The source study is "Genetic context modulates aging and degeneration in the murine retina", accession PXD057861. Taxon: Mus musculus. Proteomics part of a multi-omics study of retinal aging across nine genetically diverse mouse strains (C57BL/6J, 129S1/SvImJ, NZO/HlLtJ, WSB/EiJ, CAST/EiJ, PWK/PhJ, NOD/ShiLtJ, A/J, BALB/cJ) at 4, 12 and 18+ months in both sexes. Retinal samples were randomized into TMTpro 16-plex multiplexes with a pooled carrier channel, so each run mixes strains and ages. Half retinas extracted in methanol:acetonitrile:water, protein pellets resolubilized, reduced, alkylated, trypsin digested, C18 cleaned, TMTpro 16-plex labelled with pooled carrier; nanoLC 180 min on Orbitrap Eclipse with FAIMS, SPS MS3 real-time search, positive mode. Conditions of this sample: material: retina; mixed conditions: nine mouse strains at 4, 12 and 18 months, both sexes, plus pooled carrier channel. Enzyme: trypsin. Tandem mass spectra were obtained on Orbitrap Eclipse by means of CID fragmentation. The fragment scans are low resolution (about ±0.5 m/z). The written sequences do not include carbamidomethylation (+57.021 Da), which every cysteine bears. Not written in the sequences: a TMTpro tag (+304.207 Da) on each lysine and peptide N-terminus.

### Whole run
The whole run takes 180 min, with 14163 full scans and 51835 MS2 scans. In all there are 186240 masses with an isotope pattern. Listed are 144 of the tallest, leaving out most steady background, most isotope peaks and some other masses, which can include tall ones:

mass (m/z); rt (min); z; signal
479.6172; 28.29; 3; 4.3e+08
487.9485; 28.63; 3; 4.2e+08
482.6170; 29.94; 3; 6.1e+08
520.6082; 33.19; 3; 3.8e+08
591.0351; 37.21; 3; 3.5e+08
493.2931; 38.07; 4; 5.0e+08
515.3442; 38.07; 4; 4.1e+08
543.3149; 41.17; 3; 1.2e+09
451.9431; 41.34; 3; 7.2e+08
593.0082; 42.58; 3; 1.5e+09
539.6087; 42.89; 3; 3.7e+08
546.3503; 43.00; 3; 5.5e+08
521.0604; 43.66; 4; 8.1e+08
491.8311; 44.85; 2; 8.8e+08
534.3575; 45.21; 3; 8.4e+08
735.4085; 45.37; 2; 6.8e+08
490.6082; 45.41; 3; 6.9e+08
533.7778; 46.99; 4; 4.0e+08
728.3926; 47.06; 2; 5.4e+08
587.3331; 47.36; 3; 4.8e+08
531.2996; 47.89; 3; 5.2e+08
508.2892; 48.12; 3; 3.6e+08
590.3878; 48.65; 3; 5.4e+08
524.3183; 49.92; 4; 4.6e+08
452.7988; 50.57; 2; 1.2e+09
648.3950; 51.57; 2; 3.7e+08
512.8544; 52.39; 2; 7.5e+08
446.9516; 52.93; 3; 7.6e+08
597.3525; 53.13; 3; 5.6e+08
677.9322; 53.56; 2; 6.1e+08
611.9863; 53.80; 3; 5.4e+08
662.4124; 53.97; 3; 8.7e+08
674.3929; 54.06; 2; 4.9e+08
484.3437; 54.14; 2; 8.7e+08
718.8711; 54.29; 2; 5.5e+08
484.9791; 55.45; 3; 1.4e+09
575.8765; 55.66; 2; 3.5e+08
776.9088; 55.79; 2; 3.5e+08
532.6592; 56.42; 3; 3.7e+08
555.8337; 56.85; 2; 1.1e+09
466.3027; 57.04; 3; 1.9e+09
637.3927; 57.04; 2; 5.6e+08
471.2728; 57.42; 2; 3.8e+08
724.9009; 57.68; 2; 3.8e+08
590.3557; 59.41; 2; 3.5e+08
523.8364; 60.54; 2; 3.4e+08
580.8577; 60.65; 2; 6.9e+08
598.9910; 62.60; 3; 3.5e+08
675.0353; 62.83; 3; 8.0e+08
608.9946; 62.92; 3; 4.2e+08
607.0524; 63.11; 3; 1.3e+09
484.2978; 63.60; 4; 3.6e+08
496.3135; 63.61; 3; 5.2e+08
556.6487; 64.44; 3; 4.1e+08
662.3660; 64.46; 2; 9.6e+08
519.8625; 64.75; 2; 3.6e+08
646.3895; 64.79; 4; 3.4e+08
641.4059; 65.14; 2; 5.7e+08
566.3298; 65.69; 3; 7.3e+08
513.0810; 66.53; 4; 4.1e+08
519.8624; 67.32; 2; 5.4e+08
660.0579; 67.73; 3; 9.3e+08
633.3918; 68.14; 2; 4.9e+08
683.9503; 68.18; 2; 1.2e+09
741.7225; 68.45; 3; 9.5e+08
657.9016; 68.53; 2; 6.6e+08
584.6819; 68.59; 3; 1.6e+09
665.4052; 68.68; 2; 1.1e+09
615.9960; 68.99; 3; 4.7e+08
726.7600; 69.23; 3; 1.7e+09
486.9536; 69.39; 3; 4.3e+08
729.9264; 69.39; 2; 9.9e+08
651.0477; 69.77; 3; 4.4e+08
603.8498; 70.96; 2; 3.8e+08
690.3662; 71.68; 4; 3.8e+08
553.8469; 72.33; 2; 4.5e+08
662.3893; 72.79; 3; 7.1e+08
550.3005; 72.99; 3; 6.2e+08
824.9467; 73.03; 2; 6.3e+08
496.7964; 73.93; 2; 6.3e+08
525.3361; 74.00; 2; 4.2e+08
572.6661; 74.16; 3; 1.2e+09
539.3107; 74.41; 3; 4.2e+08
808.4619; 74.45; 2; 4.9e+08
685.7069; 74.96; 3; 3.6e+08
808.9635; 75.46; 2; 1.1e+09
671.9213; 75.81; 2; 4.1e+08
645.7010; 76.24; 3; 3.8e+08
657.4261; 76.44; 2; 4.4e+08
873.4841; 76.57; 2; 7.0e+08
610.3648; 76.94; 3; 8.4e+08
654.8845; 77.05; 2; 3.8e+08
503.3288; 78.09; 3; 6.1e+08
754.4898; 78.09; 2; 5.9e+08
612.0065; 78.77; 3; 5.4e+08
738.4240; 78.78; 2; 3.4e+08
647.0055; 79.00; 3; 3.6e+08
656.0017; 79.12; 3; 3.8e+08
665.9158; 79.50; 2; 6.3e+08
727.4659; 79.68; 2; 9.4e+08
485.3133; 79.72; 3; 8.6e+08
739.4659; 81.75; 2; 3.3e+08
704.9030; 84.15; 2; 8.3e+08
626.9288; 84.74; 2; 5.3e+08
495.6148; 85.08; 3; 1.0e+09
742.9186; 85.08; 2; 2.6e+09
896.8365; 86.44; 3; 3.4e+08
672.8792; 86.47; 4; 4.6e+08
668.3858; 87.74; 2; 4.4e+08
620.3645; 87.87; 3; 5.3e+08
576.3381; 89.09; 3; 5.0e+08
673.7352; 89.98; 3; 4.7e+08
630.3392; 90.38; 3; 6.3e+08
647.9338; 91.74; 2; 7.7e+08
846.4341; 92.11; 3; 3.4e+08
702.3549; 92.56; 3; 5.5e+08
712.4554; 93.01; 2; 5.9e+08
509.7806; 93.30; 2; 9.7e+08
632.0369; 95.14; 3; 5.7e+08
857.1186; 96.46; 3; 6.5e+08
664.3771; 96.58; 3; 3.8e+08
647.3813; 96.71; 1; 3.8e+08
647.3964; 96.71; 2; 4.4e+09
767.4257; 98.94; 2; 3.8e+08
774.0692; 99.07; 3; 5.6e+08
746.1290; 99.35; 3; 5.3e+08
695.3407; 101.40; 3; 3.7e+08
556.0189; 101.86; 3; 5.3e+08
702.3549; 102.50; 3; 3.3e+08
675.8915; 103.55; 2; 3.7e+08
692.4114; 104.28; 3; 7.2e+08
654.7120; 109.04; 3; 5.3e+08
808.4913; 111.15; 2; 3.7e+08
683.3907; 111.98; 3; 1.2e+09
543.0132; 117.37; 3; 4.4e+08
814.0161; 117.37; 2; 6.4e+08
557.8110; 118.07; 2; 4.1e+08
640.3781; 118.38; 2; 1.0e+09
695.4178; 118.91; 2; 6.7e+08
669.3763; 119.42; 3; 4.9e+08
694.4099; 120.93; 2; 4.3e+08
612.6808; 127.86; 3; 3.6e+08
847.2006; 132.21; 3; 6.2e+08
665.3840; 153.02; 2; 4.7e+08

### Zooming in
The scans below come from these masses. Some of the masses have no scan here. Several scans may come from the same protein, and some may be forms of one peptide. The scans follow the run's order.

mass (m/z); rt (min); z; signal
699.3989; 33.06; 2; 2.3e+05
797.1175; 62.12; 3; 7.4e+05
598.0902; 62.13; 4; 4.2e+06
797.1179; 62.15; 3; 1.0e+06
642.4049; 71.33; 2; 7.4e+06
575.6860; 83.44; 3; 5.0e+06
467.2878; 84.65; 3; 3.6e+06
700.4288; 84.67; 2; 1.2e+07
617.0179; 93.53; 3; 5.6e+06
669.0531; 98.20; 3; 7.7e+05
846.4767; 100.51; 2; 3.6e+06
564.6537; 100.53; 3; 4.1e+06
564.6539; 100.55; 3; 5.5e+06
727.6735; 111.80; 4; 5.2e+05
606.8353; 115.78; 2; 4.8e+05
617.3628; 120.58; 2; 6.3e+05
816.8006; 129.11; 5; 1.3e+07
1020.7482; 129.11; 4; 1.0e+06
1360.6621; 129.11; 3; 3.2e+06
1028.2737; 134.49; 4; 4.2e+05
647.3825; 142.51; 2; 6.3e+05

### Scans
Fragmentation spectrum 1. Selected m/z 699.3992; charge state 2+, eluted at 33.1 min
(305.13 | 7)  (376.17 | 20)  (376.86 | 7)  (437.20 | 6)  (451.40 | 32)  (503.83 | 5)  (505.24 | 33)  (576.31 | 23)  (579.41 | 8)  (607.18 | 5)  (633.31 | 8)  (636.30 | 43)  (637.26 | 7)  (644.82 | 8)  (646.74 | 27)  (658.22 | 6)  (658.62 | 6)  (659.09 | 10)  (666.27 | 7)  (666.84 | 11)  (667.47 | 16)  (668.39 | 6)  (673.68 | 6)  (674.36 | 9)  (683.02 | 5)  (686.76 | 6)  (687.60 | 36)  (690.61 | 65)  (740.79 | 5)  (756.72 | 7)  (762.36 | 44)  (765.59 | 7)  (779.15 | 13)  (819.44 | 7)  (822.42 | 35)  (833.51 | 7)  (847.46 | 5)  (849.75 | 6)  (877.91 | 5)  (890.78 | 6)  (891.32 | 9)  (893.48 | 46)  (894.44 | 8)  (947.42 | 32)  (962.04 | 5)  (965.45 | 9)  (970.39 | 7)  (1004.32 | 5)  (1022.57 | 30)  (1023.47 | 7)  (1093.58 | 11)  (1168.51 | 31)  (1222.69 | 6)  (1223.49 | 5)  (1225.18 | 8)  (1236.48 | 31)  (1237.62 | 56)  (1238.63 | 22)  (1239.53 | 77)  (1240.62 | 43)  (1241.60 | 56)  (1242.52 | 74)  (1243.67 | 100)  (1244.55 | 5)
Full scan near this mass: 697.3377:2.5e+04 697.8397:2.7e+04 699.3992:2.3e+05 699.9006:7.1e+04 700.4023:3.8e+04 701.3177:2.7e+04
Fragment assignments:
* 376.17 = b1+
* 451.40 = y1+
* 505.24 = b2+
* 576.31 = b3+
* 579.41 = y2+
* 633.31 = b4+
* 636.30 = y3+
* 637.26 = y3+ iso1
* 690.61 = p-H2O++
* 762.36 = b5+
* 819.44 = b6+
* 822.42 = y5+
* 893.48 = y6+
* 894.44 = y6+ iso1
* 947.42 = b7+
* 1022.57 = y7+
* 1023.47 = y7+ iso1
Putative IDs:
1. AEAGEGQK (near certain, 99%)
Source protein: Pyridoxal kinase (Pdxk, Q8K183)

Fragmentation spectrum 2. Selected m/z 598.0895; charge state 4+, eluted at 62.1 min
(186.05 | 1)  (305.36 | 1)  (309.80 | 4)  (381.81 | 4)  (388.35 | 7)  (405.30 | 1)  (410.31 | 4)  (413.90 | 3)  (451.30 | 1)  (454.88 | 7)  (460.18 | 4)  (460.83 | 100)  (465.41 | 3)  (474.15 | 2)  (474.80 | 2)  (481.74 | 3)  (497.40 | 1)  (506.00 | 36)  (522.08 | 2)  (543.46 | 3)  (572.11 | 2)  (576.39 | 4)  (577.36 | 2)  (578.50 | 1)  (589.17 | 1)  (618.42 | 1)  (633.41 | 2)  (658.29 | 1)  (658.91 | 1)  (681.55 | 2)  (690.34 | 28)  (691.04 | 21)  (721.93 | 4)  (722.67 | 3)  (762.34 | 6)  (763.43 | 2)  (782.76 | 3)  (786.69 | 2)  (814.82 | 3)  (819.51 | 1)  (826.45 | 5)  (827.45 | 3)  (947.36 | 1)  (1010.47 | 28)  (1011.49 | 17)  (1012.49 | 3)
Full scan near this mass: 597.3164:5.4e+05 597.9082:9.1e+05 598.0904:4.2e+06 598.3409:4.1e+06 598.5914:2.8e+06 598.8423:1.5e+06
Fragment assignments:
* 413.90 = y7++
* 460.83 = b8+++
* 481.74 = y10+++
* 506.00 = y9++
* 543.46 = y12+++
* 576.39 = b3+
* 690.34 = b8++
* 721.93 = y10++
* 762.34 = b5+
* 763.43 = b5+ iso1
* 826.45 = y7+
* 827.45 = y7+ iso1
* 1010.47 = y9+
* 1011.49 = y9+ iso1
Putative IDs:
1. AEAGEGQKPSPAQLELR (near certain, 99%)
Source protein: Pyridoxal kinase (Pdxk, Q8K183)

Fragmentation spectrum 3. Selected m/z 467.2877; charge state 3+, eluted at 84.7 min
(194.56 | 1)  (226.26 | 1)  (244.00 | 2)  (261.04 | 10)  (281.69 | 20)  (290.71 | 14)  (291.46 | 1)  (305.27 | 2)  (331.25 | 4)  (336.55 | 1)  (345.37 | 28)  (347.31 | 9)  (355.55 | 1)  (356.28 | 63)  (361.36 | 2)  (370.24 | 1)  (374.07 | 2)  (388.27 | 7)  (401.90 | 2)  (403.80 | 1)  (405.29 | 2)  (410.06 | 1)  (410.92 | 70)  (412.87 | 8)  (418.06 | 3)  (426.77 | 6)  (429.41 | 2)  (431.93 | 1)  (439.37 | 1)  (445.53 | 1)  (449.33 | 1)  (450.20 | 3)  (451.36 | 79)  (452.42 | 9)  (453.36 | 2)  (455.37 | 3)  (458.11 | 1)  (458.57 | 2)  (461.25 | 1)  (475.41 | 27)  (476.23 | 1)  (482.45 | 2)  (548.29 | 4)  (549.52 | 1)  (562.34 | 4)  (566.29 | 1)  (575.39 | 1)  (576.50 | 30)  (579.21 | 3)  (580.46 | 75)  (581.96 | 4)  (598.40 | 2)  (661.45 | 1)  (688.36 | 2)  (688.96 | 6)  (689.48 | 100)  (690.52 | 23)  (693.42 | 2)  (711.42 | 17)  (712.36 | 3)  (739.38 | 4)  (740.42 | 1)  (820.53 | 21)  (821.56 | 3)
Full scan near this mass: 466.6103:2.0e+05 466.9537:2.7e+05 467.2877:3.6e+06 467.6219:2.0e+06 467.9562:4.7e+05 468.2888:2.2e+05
Fragment assignments:
* 290.71 = y2++
* 345.37 = b4++
* 356.28 = y3++
* 410.92 = b5++
* 412.87 = y4++
* 451.36 = y1+
* 452.42 = y1+ iso1
* 475.41 = b6++
* 562.34 = y2-H2O+
* 576.50 = b3+
* 580.46 = y2+
* 689.48 = b4+
* 690.52 = b4+ iso1
* 693.42 = y3-H2O+
* 711.42 = y3+
* 712.36 = y3+ iso1
* 820.53 = b5+
* 821.56 = b5+ iso1
Putative IDs:
1. LSAIMEK (very likely, 95%)
Source protein: Adenylate kinase isoenzyme 1 (Ak1, Q9R0Y5)

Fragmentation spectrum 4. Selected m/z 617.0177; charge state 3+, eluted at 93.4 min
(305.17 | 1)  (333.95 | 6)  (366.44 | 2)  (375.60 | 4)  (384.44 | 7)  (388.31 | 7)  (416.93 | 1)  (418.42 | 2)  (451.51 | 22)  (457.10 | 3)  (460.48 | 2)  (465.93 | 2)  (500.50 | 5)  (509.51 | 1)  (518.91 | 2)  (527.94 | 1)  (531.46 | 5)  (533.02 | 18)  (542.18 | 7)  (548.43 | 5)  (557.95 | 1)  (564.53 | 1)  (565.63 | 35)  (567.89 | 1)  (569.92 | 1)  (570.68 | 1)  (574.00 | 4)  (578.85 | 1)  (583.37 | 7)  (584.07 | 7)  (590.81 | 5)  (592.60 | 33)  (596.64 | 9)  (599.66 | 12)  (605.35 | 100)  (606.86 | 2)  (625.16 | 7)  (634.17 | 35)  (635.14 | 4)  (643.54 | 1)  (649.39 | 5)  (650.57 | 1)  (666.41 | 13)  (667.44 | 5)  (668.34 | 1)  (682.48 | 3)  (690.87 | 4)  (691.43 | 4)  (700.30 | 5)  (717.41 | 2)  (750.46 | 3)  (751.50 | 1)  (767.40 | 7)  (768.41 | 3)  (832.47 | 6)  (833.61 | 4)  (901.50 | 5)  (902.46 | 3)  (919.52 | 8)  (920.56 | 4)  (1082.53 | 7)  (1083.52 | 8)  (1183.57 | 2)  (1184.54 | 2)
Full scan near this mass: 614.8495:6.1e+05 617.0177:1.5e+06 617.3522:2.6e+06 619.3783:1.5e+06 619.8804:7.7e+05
Fragment assignments:
* 418.42 = b1+
* 451.51 = y1+ or b5-H2O++
* 460.48 = b5++
* 465.93 = y5++
* 531.46 = b2+
* 533.02 = b6-H2O++
* 548.43 = y2-NH3+
* 565.63 = y2+
* 592.60 = b7++
* 634.17 = b8-H2O++
* 649.39 = y3-NH3+
* 650.57 = y3-NH3+ iso1
* 666.41 = y3+
* 667.44 = y3+ iso1
* 750.46 = y4-NH3+
* 751.50 = y4-NH3+ iso1
* 767.40 = y4+
* 768.41 = y4+ iso1
* 832.47 = b4+
* 901.50 = b5-H2O+
* 902.46 = b5-H2O+ iso1
* 919.52 = b5+
* 920.56 = b5+ iso1
* 1082.53 = b6+
* 1183.57 = b7+
Putative IDs:
1. IIWDSYTTNK (near certain, 99%)
Source protein: Guanine nucleotide-binding protein G(I)/G(S)/G(T) subunit beta-1 (Gnb1, P62874) (or a close relative)

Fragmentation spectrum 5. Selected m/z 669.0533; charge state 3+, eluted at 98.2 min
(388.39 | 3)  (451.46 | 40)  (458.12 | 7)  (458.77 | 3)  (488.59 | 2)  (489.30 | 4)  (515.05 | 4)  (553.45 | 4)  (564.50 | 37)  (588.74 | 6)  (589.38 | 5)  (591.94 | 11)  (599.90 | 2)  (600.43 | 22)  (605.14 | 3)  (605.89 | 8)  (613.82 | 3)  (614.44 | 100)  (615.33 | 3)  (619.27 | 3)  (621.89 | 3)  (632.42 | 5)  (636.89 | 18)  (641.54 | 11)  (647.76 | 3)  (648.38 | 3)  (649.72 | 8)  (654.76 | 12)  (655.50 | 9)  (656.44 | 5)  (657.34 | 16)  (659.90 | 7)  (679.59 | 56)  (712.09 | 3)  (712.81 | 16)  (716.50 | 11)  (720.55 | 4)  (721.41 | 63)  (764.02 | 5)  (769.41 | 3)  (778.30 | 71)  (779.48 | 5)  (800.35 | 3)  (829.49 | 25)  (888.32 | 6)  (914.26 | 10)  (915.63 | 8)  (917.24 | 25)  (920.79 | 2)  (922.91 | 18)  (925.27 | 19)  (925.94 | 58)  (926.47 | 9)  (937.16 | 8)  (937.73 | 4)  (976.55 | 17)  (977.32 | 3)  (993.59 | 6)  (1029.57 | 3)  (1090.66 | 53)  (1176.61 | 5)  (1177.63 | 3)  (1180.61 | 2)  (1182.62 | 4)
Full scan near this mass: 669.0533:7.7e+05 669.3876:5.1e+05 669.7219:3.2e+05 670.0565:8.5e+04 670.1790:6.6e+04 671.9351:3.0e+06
Fragment assignments:
* 451.46 = y1+
* 553.45 = b2+
* 564.50 = y2+
* 614.44 = b7++
* 679.59 = y3+
* 712.81 = b9-H2O++ or b9-NH3++
* 716.50 = b3+
* 721.41 = b9++
* 778.30 = b10++ or y4+
* 829.49 = b4+
* 915.63 = y5+
* 976.55 = b5+
* 1029.57 = y6+
* 1090.66 = b6+
* 1176.61 = y7+
* 1177.63 = y7+ iso1
Putative IDs:
1. TFYIFNHVDIK (near certain, 99%)
Source protein: Transmembrane 9 superfamily member 2 (Tm9sf2, P58021)

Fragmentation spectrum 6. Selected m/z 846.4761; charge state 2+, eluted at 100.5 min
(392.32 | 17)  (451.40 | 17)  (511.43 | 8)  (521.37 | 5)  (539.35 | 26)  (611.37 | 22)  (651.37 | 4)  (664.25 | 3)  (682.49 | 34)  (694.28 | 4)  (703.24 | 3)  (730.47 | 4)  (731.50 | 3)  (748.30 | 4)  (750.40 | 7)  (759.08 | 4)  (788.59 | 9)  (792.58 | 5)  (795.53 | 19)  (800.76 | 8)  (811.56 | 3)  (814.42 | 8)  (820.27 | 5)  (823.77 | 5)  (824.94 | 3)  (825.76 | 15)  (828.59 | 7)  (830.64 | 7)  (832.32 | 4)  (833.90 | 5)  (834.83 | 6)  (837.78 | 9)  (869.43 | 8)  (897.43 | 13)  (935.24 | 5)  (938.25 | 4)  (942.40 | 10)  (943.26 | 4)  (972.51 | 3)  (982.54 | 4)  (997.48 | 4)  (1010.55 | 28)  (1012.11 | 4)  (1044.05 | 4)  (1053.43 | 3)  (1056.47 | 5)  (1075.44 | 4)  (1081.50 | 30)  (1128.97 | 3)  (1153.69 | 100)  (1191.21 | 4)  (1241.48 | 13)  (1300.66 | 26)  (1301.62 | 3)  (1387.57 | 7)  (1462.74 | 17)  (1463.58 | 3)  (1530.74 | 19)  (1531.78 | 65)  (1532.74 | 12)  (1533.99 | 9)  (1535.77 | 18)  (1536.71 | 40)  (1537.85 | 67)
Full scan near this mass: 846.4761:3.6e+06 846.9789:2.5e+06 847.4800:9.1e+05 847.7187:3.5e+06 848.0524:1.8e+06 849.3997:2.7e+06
Fragment assignments:
* 392.32 = b1+
* 451.40 = y1+
* 511.43 = a2+
* 521.37 = b2-H2O+
* 539.35 = b2+
* 611.37 = y2+
* 682.49 = y3+
* 750.40 = b4+
* 795.53 = y4+
* 837.78 = p-H2O++
* 869.43 = a5+
* 897.43 = b5+
* 942.40 = y5+
* 943.26 = y5+ iso1
* 982.54 = a6+
* 1010.55 = b6+
* 1056.47 = y6+
* 1081.50 = b7+
* 1153.69 = y7+
* 1241.48 = b8+
* 1300.66 = y8+
* 1301.62 = y8+ iso1
Putative IDs:
1. SFPNFLACK (near certain, 99%)
Source protein: NADH dehydrogenase [ubiquinone] 1 beta subcomplex subunit 7 (Ndufb7, Q9CR61)

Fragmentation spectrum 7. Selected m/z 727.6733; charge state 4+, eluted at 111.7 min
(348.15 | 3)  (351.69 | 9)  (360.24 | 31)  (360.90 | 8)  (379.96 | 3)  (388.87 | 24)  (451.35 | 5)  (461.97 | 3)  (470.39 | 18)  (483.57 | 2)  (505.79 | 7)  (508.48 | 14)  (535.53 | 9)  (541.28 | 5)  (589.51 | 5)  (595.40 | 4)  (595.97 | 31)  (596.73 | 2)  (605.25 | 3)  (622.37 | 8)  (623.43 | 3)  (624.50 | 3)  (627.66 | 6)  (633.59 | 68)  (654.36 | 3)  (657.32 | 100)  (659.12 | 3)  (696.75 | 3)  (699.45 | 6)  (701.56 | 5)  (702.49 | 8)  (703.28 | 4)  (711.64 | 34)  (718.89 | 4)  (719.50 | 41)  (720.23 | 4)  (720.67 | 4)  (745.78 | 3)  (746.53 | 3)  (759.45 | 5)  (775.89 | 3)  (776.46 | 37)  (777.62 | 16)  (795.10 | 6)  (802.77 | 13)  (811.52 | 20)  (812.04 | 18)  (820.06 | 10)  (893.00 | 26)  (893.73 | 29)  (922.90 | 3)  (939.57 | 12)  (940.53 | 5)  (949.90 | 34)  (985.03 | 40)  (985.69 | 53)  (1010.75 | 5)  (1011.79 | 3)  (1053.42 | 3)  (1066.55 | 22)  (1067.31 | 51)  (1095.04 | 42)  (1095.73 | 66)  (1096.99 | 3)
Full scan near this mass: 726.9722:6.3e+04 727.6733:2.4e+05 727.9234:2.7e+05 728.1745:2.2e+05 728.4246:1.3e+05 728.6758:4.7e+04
Fragment assignments:
* 360.24 = y4++
* 388.87 = y5++
* 451.35 = y1+
* 470.39 = y6++
* 508.48 = y2+
* 622.37 = y3+
* 623.43 = y3+ iso1
* 701.56 = y4-H2O+
* 702.49 = y4-NH3+ or b7-H2O++
* 711.64 = b7++
* 719.50 = y4+
* 759.45 = y5-NH3+
* 776.46 = y5+
* 777.62 = y5+ iso1
* 802.77 = b9-H2O++
* 811.52 = b9++
* 893.00 = b10++
* 939.57 = y6+
* 940.53 = y6+ iso1
* 949.90 = b11++
* 985.03 = b12++
* 1010.75 = y7+
* 1011.79 = y7+ iso1
* 1066.55 = b13++
* 1095.04 = b14++
Putative IDs:
1. KLDIVEDSIYIAYGPNGK (near certain, 99%)
Source protein: RNA-binding protein 12 (Rbm12, Q8R4X3)

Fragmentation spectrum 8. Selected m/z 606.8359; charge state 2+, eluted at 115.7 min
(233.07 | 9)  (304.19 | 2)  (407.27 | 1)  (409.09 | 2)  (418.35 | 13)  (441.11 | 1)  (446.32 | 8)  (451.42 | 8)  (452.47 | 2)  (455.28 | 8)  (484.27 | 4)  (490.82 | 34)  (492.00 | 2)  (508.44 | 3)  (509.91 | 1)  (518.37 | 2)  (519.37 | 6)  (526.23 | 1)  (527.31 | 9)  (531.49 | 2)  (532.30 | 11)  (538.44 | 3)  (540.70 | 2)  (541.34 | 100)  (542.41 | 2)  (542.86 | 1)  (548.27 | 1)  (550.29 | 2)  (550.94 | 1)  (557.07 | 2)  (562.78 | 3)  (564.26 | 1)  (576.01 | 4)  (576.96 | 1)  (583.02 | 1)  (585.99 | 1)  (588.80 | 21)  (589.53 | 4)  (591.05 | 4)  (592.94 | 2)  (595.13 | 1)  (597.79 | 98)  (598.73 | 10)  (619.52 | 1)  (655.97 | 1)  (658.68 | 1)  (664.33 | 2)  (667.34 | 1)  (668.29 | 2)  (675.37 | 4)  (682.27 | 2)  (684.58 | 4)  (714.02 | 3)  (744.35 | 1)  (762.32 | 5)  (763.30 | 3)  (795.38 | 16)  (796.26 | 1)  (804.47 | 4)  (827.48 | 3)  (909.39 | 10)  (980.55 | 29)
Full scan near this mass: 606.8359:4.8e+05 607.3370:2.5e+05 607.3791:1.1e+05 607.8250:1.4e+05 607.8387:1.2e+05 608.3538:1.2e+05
Fragment assignments:
* 233.07 = y2+
* 418.35 = b1+
* 451.42 = y4+
* 452.47 = y4+ iso1
* 538.44 = y5+
* 597.79 = p-H2O++
* 675.37 = b3+
* 762.32 = b4+
* 795.38 = y7+
* 796.26 = y7+ iso1
* 909.39 = b5+
* 980.55 = b6+
Putative IDs:
1. LPCSFATL (near certain, 98%)
Source protein: Protein 4.1 (Epb41, P48193)

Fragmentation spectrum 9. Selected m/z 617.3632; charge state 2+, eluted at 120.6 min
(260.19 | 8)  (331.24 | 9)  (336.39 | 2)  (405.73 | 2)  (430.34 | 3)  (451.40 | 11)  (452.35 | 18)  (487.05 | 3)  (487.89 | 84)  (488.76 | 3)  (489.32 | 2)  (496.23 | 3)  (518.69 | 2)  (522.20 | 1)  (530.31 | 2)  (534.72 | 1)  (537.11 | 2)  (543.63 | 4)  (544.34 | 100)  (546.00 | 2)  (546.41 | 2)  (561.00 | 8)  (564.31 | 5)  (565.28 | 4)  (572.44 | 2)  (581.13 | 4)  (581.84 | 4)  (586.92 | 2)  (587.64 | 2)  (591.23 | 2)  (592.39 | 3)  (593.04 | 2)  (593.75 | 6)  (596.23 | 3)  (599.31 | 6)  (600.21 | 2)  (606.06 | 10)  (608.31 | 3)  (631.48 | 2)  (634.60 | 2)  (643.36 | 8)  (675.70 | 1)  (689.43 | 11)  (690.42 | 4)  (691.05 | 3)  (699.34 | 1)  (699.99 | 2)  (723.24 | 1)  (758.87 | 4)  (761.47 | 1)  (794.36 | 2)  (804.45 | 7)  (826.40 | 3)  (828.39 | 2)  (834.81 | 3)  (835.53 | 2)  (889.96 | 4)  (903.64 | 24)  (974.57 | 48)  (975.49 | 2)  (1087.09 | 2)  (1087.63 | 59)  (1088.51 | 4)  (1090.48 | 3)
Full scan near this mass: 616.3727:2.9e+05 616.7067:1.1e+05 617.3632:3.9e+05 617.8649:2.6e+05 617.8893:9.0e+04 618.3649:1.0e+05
Fragment assignments: none
Putative IDs: no confident match

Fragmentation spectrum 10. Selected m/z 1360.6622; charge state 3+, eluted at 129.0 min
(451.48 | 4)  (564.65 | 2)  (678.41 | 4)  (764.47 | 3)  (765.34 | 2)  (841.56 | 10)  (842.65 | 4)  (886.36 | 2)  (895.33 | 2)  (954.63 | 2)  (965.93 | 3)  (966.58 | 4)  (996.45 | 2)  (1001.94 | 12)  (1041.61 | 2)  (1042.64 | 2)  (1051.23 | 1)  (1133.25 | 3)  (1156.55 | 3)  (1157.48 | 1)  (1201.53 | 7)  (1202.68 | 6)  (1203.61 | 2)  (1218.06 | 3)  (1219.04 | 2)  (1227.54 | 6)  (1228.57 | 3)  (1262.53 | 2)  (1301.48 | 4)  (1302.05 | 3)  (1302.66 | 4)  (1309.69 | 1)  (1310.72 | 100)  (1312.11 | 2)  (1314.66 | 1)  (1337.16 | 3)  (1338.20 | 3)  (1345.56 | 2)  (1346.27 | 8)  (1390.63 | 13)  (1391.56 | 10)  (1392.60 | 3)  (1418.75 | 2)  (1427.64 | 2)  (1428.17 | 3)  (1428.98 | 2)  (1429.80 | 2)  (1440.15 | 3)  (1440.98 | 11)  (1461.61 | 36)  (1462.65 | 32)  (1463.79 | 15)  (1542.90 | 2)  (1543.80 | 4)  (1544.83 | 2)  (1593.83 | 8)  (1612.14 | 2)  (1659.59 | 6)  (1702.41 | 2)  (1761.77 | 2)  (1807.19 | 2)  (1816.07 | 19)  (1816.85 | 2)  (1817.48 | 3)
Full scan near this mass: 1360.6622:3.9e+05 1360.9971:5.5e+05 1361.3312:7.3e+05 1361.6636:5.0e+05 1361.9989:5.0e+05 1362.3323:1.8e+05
Fragment assignments:
* 678.41 = y3+
* 764.47 = b4+
* 765.34 = b4+ iso1
* 841.56 = y4+
* 842.65 = y4+ iso1
* 895.33 = b5+
* 965.93 = y14++
* 996.45 = b6+
* 1001.94 = y15++
* 1041.61 = y6+
* 1156.55 = b7+
* 1157.48 = b7+ iso1
* 1201.53 = y7+
* 1202.68 = y7+ iso1
* 1218.06 = y19++
* 1227.54 = b8+
* 1228.57 = b8+ iso1
* 1345.56 = y22++
* 1390.63 = b9+
* 1391.56 = b9+ iso1
* 1427.64 = y23++
* 1440.15 = b24++
* 1461.61 = b10+
* 1542.90 = y25++
* 1543.80 = y10+
* 1544.83 = y10+ iso1
Putative IDs:
1. SSWVMTCAYAPSGNYVACGGLDNICSIYNLK (near certain, 99%)
Source protein: Guanine nucleotide-binding protein G(I)/G(S)/G(T) subunit beta-1 (Gnb1, P62874) (or a close relative)

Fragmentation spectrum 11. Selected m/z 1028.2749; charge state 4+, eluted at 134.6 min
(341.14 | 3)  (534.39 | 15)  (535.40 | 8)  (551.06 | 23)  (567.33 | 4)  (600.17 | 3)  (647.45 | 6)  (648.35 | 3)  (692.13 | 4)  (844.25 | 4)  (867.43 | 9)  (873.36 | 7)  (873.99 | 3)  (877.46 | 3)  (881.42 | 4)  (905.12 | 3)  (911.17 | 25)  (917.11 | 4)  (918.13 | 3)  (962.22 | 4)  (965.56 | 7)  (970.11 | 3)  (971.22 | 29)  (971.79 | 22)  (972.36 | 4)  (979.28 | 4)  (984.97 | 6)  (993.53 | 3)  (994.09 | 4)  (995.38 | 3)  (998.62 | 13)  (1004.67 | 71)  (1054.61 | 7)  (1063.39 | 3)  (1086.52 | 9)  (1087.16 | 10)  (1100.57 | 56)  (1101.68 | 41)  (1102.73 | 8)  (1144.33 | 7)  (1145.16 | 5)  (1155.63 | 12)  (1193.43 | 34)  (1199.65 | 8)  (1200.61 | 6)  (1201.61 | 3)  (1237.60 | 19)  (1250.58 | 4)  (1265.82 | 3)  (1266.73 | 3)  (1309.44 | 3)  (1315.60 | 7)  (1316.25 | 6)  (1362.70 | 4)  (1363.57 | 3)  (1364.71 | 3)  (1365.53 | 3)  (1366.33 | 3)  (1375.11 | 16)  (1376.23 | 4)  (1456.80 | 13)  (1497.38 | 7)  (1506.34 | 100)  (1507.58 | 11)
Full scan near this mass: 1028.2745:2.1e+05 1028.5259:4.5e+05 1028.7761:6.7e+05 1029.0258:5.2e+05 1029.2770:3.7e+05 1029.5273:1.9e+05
Fragment assignments:
* 534.39 = y4+
* 551.06 = y9++
* 647.45 = y5+
* 648.35 = y5+ iso1
* 970.11 = y17++
* 993.53 = b12++
* 1054.61 = b6+
* 1086.52 = b13++
* 1100.57 = y9+
* 1101.68 = y9+ iso1
* 1199.65 = y10+
* 1200.61 = y10+ iso1
* 1237.60 = b16++
* 1250.58 = b8+
* 1265.82 = b17++
* 1362.70 = y11+
* 1363.57 = y11+ iso1
* 1375.11 = b19++
Putative IDs:
1. LVYVCDPVMGDKWN[+0.9840]GEGSMYVPQDLLPVYR (likely, 80%)
Source protein: Pyridoxal kinase (Pdxk, Q8K183), if the peptide is right

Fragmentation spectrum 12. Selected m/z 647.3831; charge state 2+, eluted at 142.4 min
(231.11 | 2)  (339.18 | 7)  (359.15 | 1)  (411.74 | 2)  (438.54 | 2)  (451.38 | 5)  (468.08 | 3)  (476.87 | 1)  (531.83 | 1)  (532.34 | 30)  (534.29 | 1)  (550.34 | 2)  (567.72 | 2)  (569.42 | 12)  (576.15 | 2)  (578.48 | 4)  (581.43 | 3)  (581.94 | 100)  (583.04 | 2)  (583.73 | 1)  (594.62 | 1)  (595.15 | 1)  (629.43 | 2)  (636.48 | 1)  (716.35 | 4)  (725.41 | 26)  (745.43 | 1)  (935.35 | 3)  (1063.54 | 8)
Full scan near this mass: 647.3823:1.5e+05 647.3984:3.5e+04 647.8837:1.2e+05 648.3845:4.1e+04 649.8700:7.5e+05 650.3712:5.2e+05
Fragment assignments:
* 231.11 = y2+
* 359.15 = y3+
* 569.42 = y5+
* 578.48 = b3+
* 716.35 = y6+
* 725.41 = b4+
* 935.35 = b6+
* 1063.54 = b7+
Putative IDs:
1. AAMFPLQVL (near certain, 99%)
Source protein: Pyridoxal kinase (Pdxk, Q8K183)

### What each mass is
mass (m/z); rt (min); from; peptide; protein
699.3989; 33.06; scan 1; AEAGEGQK; Pdxk
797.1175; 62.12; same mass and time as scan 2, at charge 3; AEAGEGQKPSPAQLELR; Pdxk
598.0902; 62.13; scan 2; AEAGEGQKPSPAQLELR; Pdxk
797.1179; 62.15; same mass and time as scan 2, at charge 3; AEAGEGQKPSPAQLELR; Pdxk
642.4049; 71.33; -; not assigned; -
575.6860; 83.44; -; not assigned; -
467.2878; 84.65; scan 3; LSAIMEK; Ak1
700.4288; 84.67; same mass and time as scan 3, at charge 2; LSAIMEK; Ak1
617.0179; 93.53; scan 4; IIWDSYTTNK; Gnb1 (or a close relative)
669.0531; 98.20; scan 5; TFYIFNHVDIK; Tm9sf2
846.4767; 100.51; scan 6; SFPNFLACK; Ndufb7
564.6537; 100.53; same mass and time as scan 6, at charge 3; SFPNFLACK; Ndufb7
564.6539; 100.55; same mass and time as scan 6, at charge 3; SFPNFLACK; Ndufb7
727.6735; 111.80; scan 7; KLDIVEDSIYIAYGPNGK; Rbm12
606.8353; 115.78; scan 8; LPCSFATL; Epb41
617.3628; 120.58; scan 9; not assigned; -
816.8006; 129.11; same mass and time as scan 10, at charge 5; SSWVMTCAYAPSGNYVACGGLDNICSIYNLK; Gnb1 (or a close relative)
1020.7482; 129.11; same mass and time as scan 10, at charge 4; SSWVMTCAYAPSGNYVACGGLDNICSIYNLK; Gnb1 (or a close relative)
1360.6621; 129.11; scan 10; SSWVMTCAYAPSGNYVACGGLDNICSIYNLK; Gnb1 (or a close relative)
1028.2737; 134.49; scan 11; LVYVCDPVMGDKWN[+0.9840]GEGSMYVPQDLLPVYR (uncertain); Pdxk, if the peptide is right
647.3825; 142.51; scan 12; AAMFPLQVL; Pdxk

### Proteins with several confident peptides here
- Scans 1, 2 and 12: 3 peptides of Pyridoxal kinase (Pdxk, Q8K183). These scans cover residues 23-31 and 276-292 of its 312 residues. Scan 11 may belong here too.
- Scans 4 and 10: 2 peptides of Guanine nucleotide-binding protein G(I)/G(S)/G(T) subunit beta-1 (Gnb1, P62874). These scans cover residues 80-89 and 97-127 of its 340 residues. Each could also come from a close relative.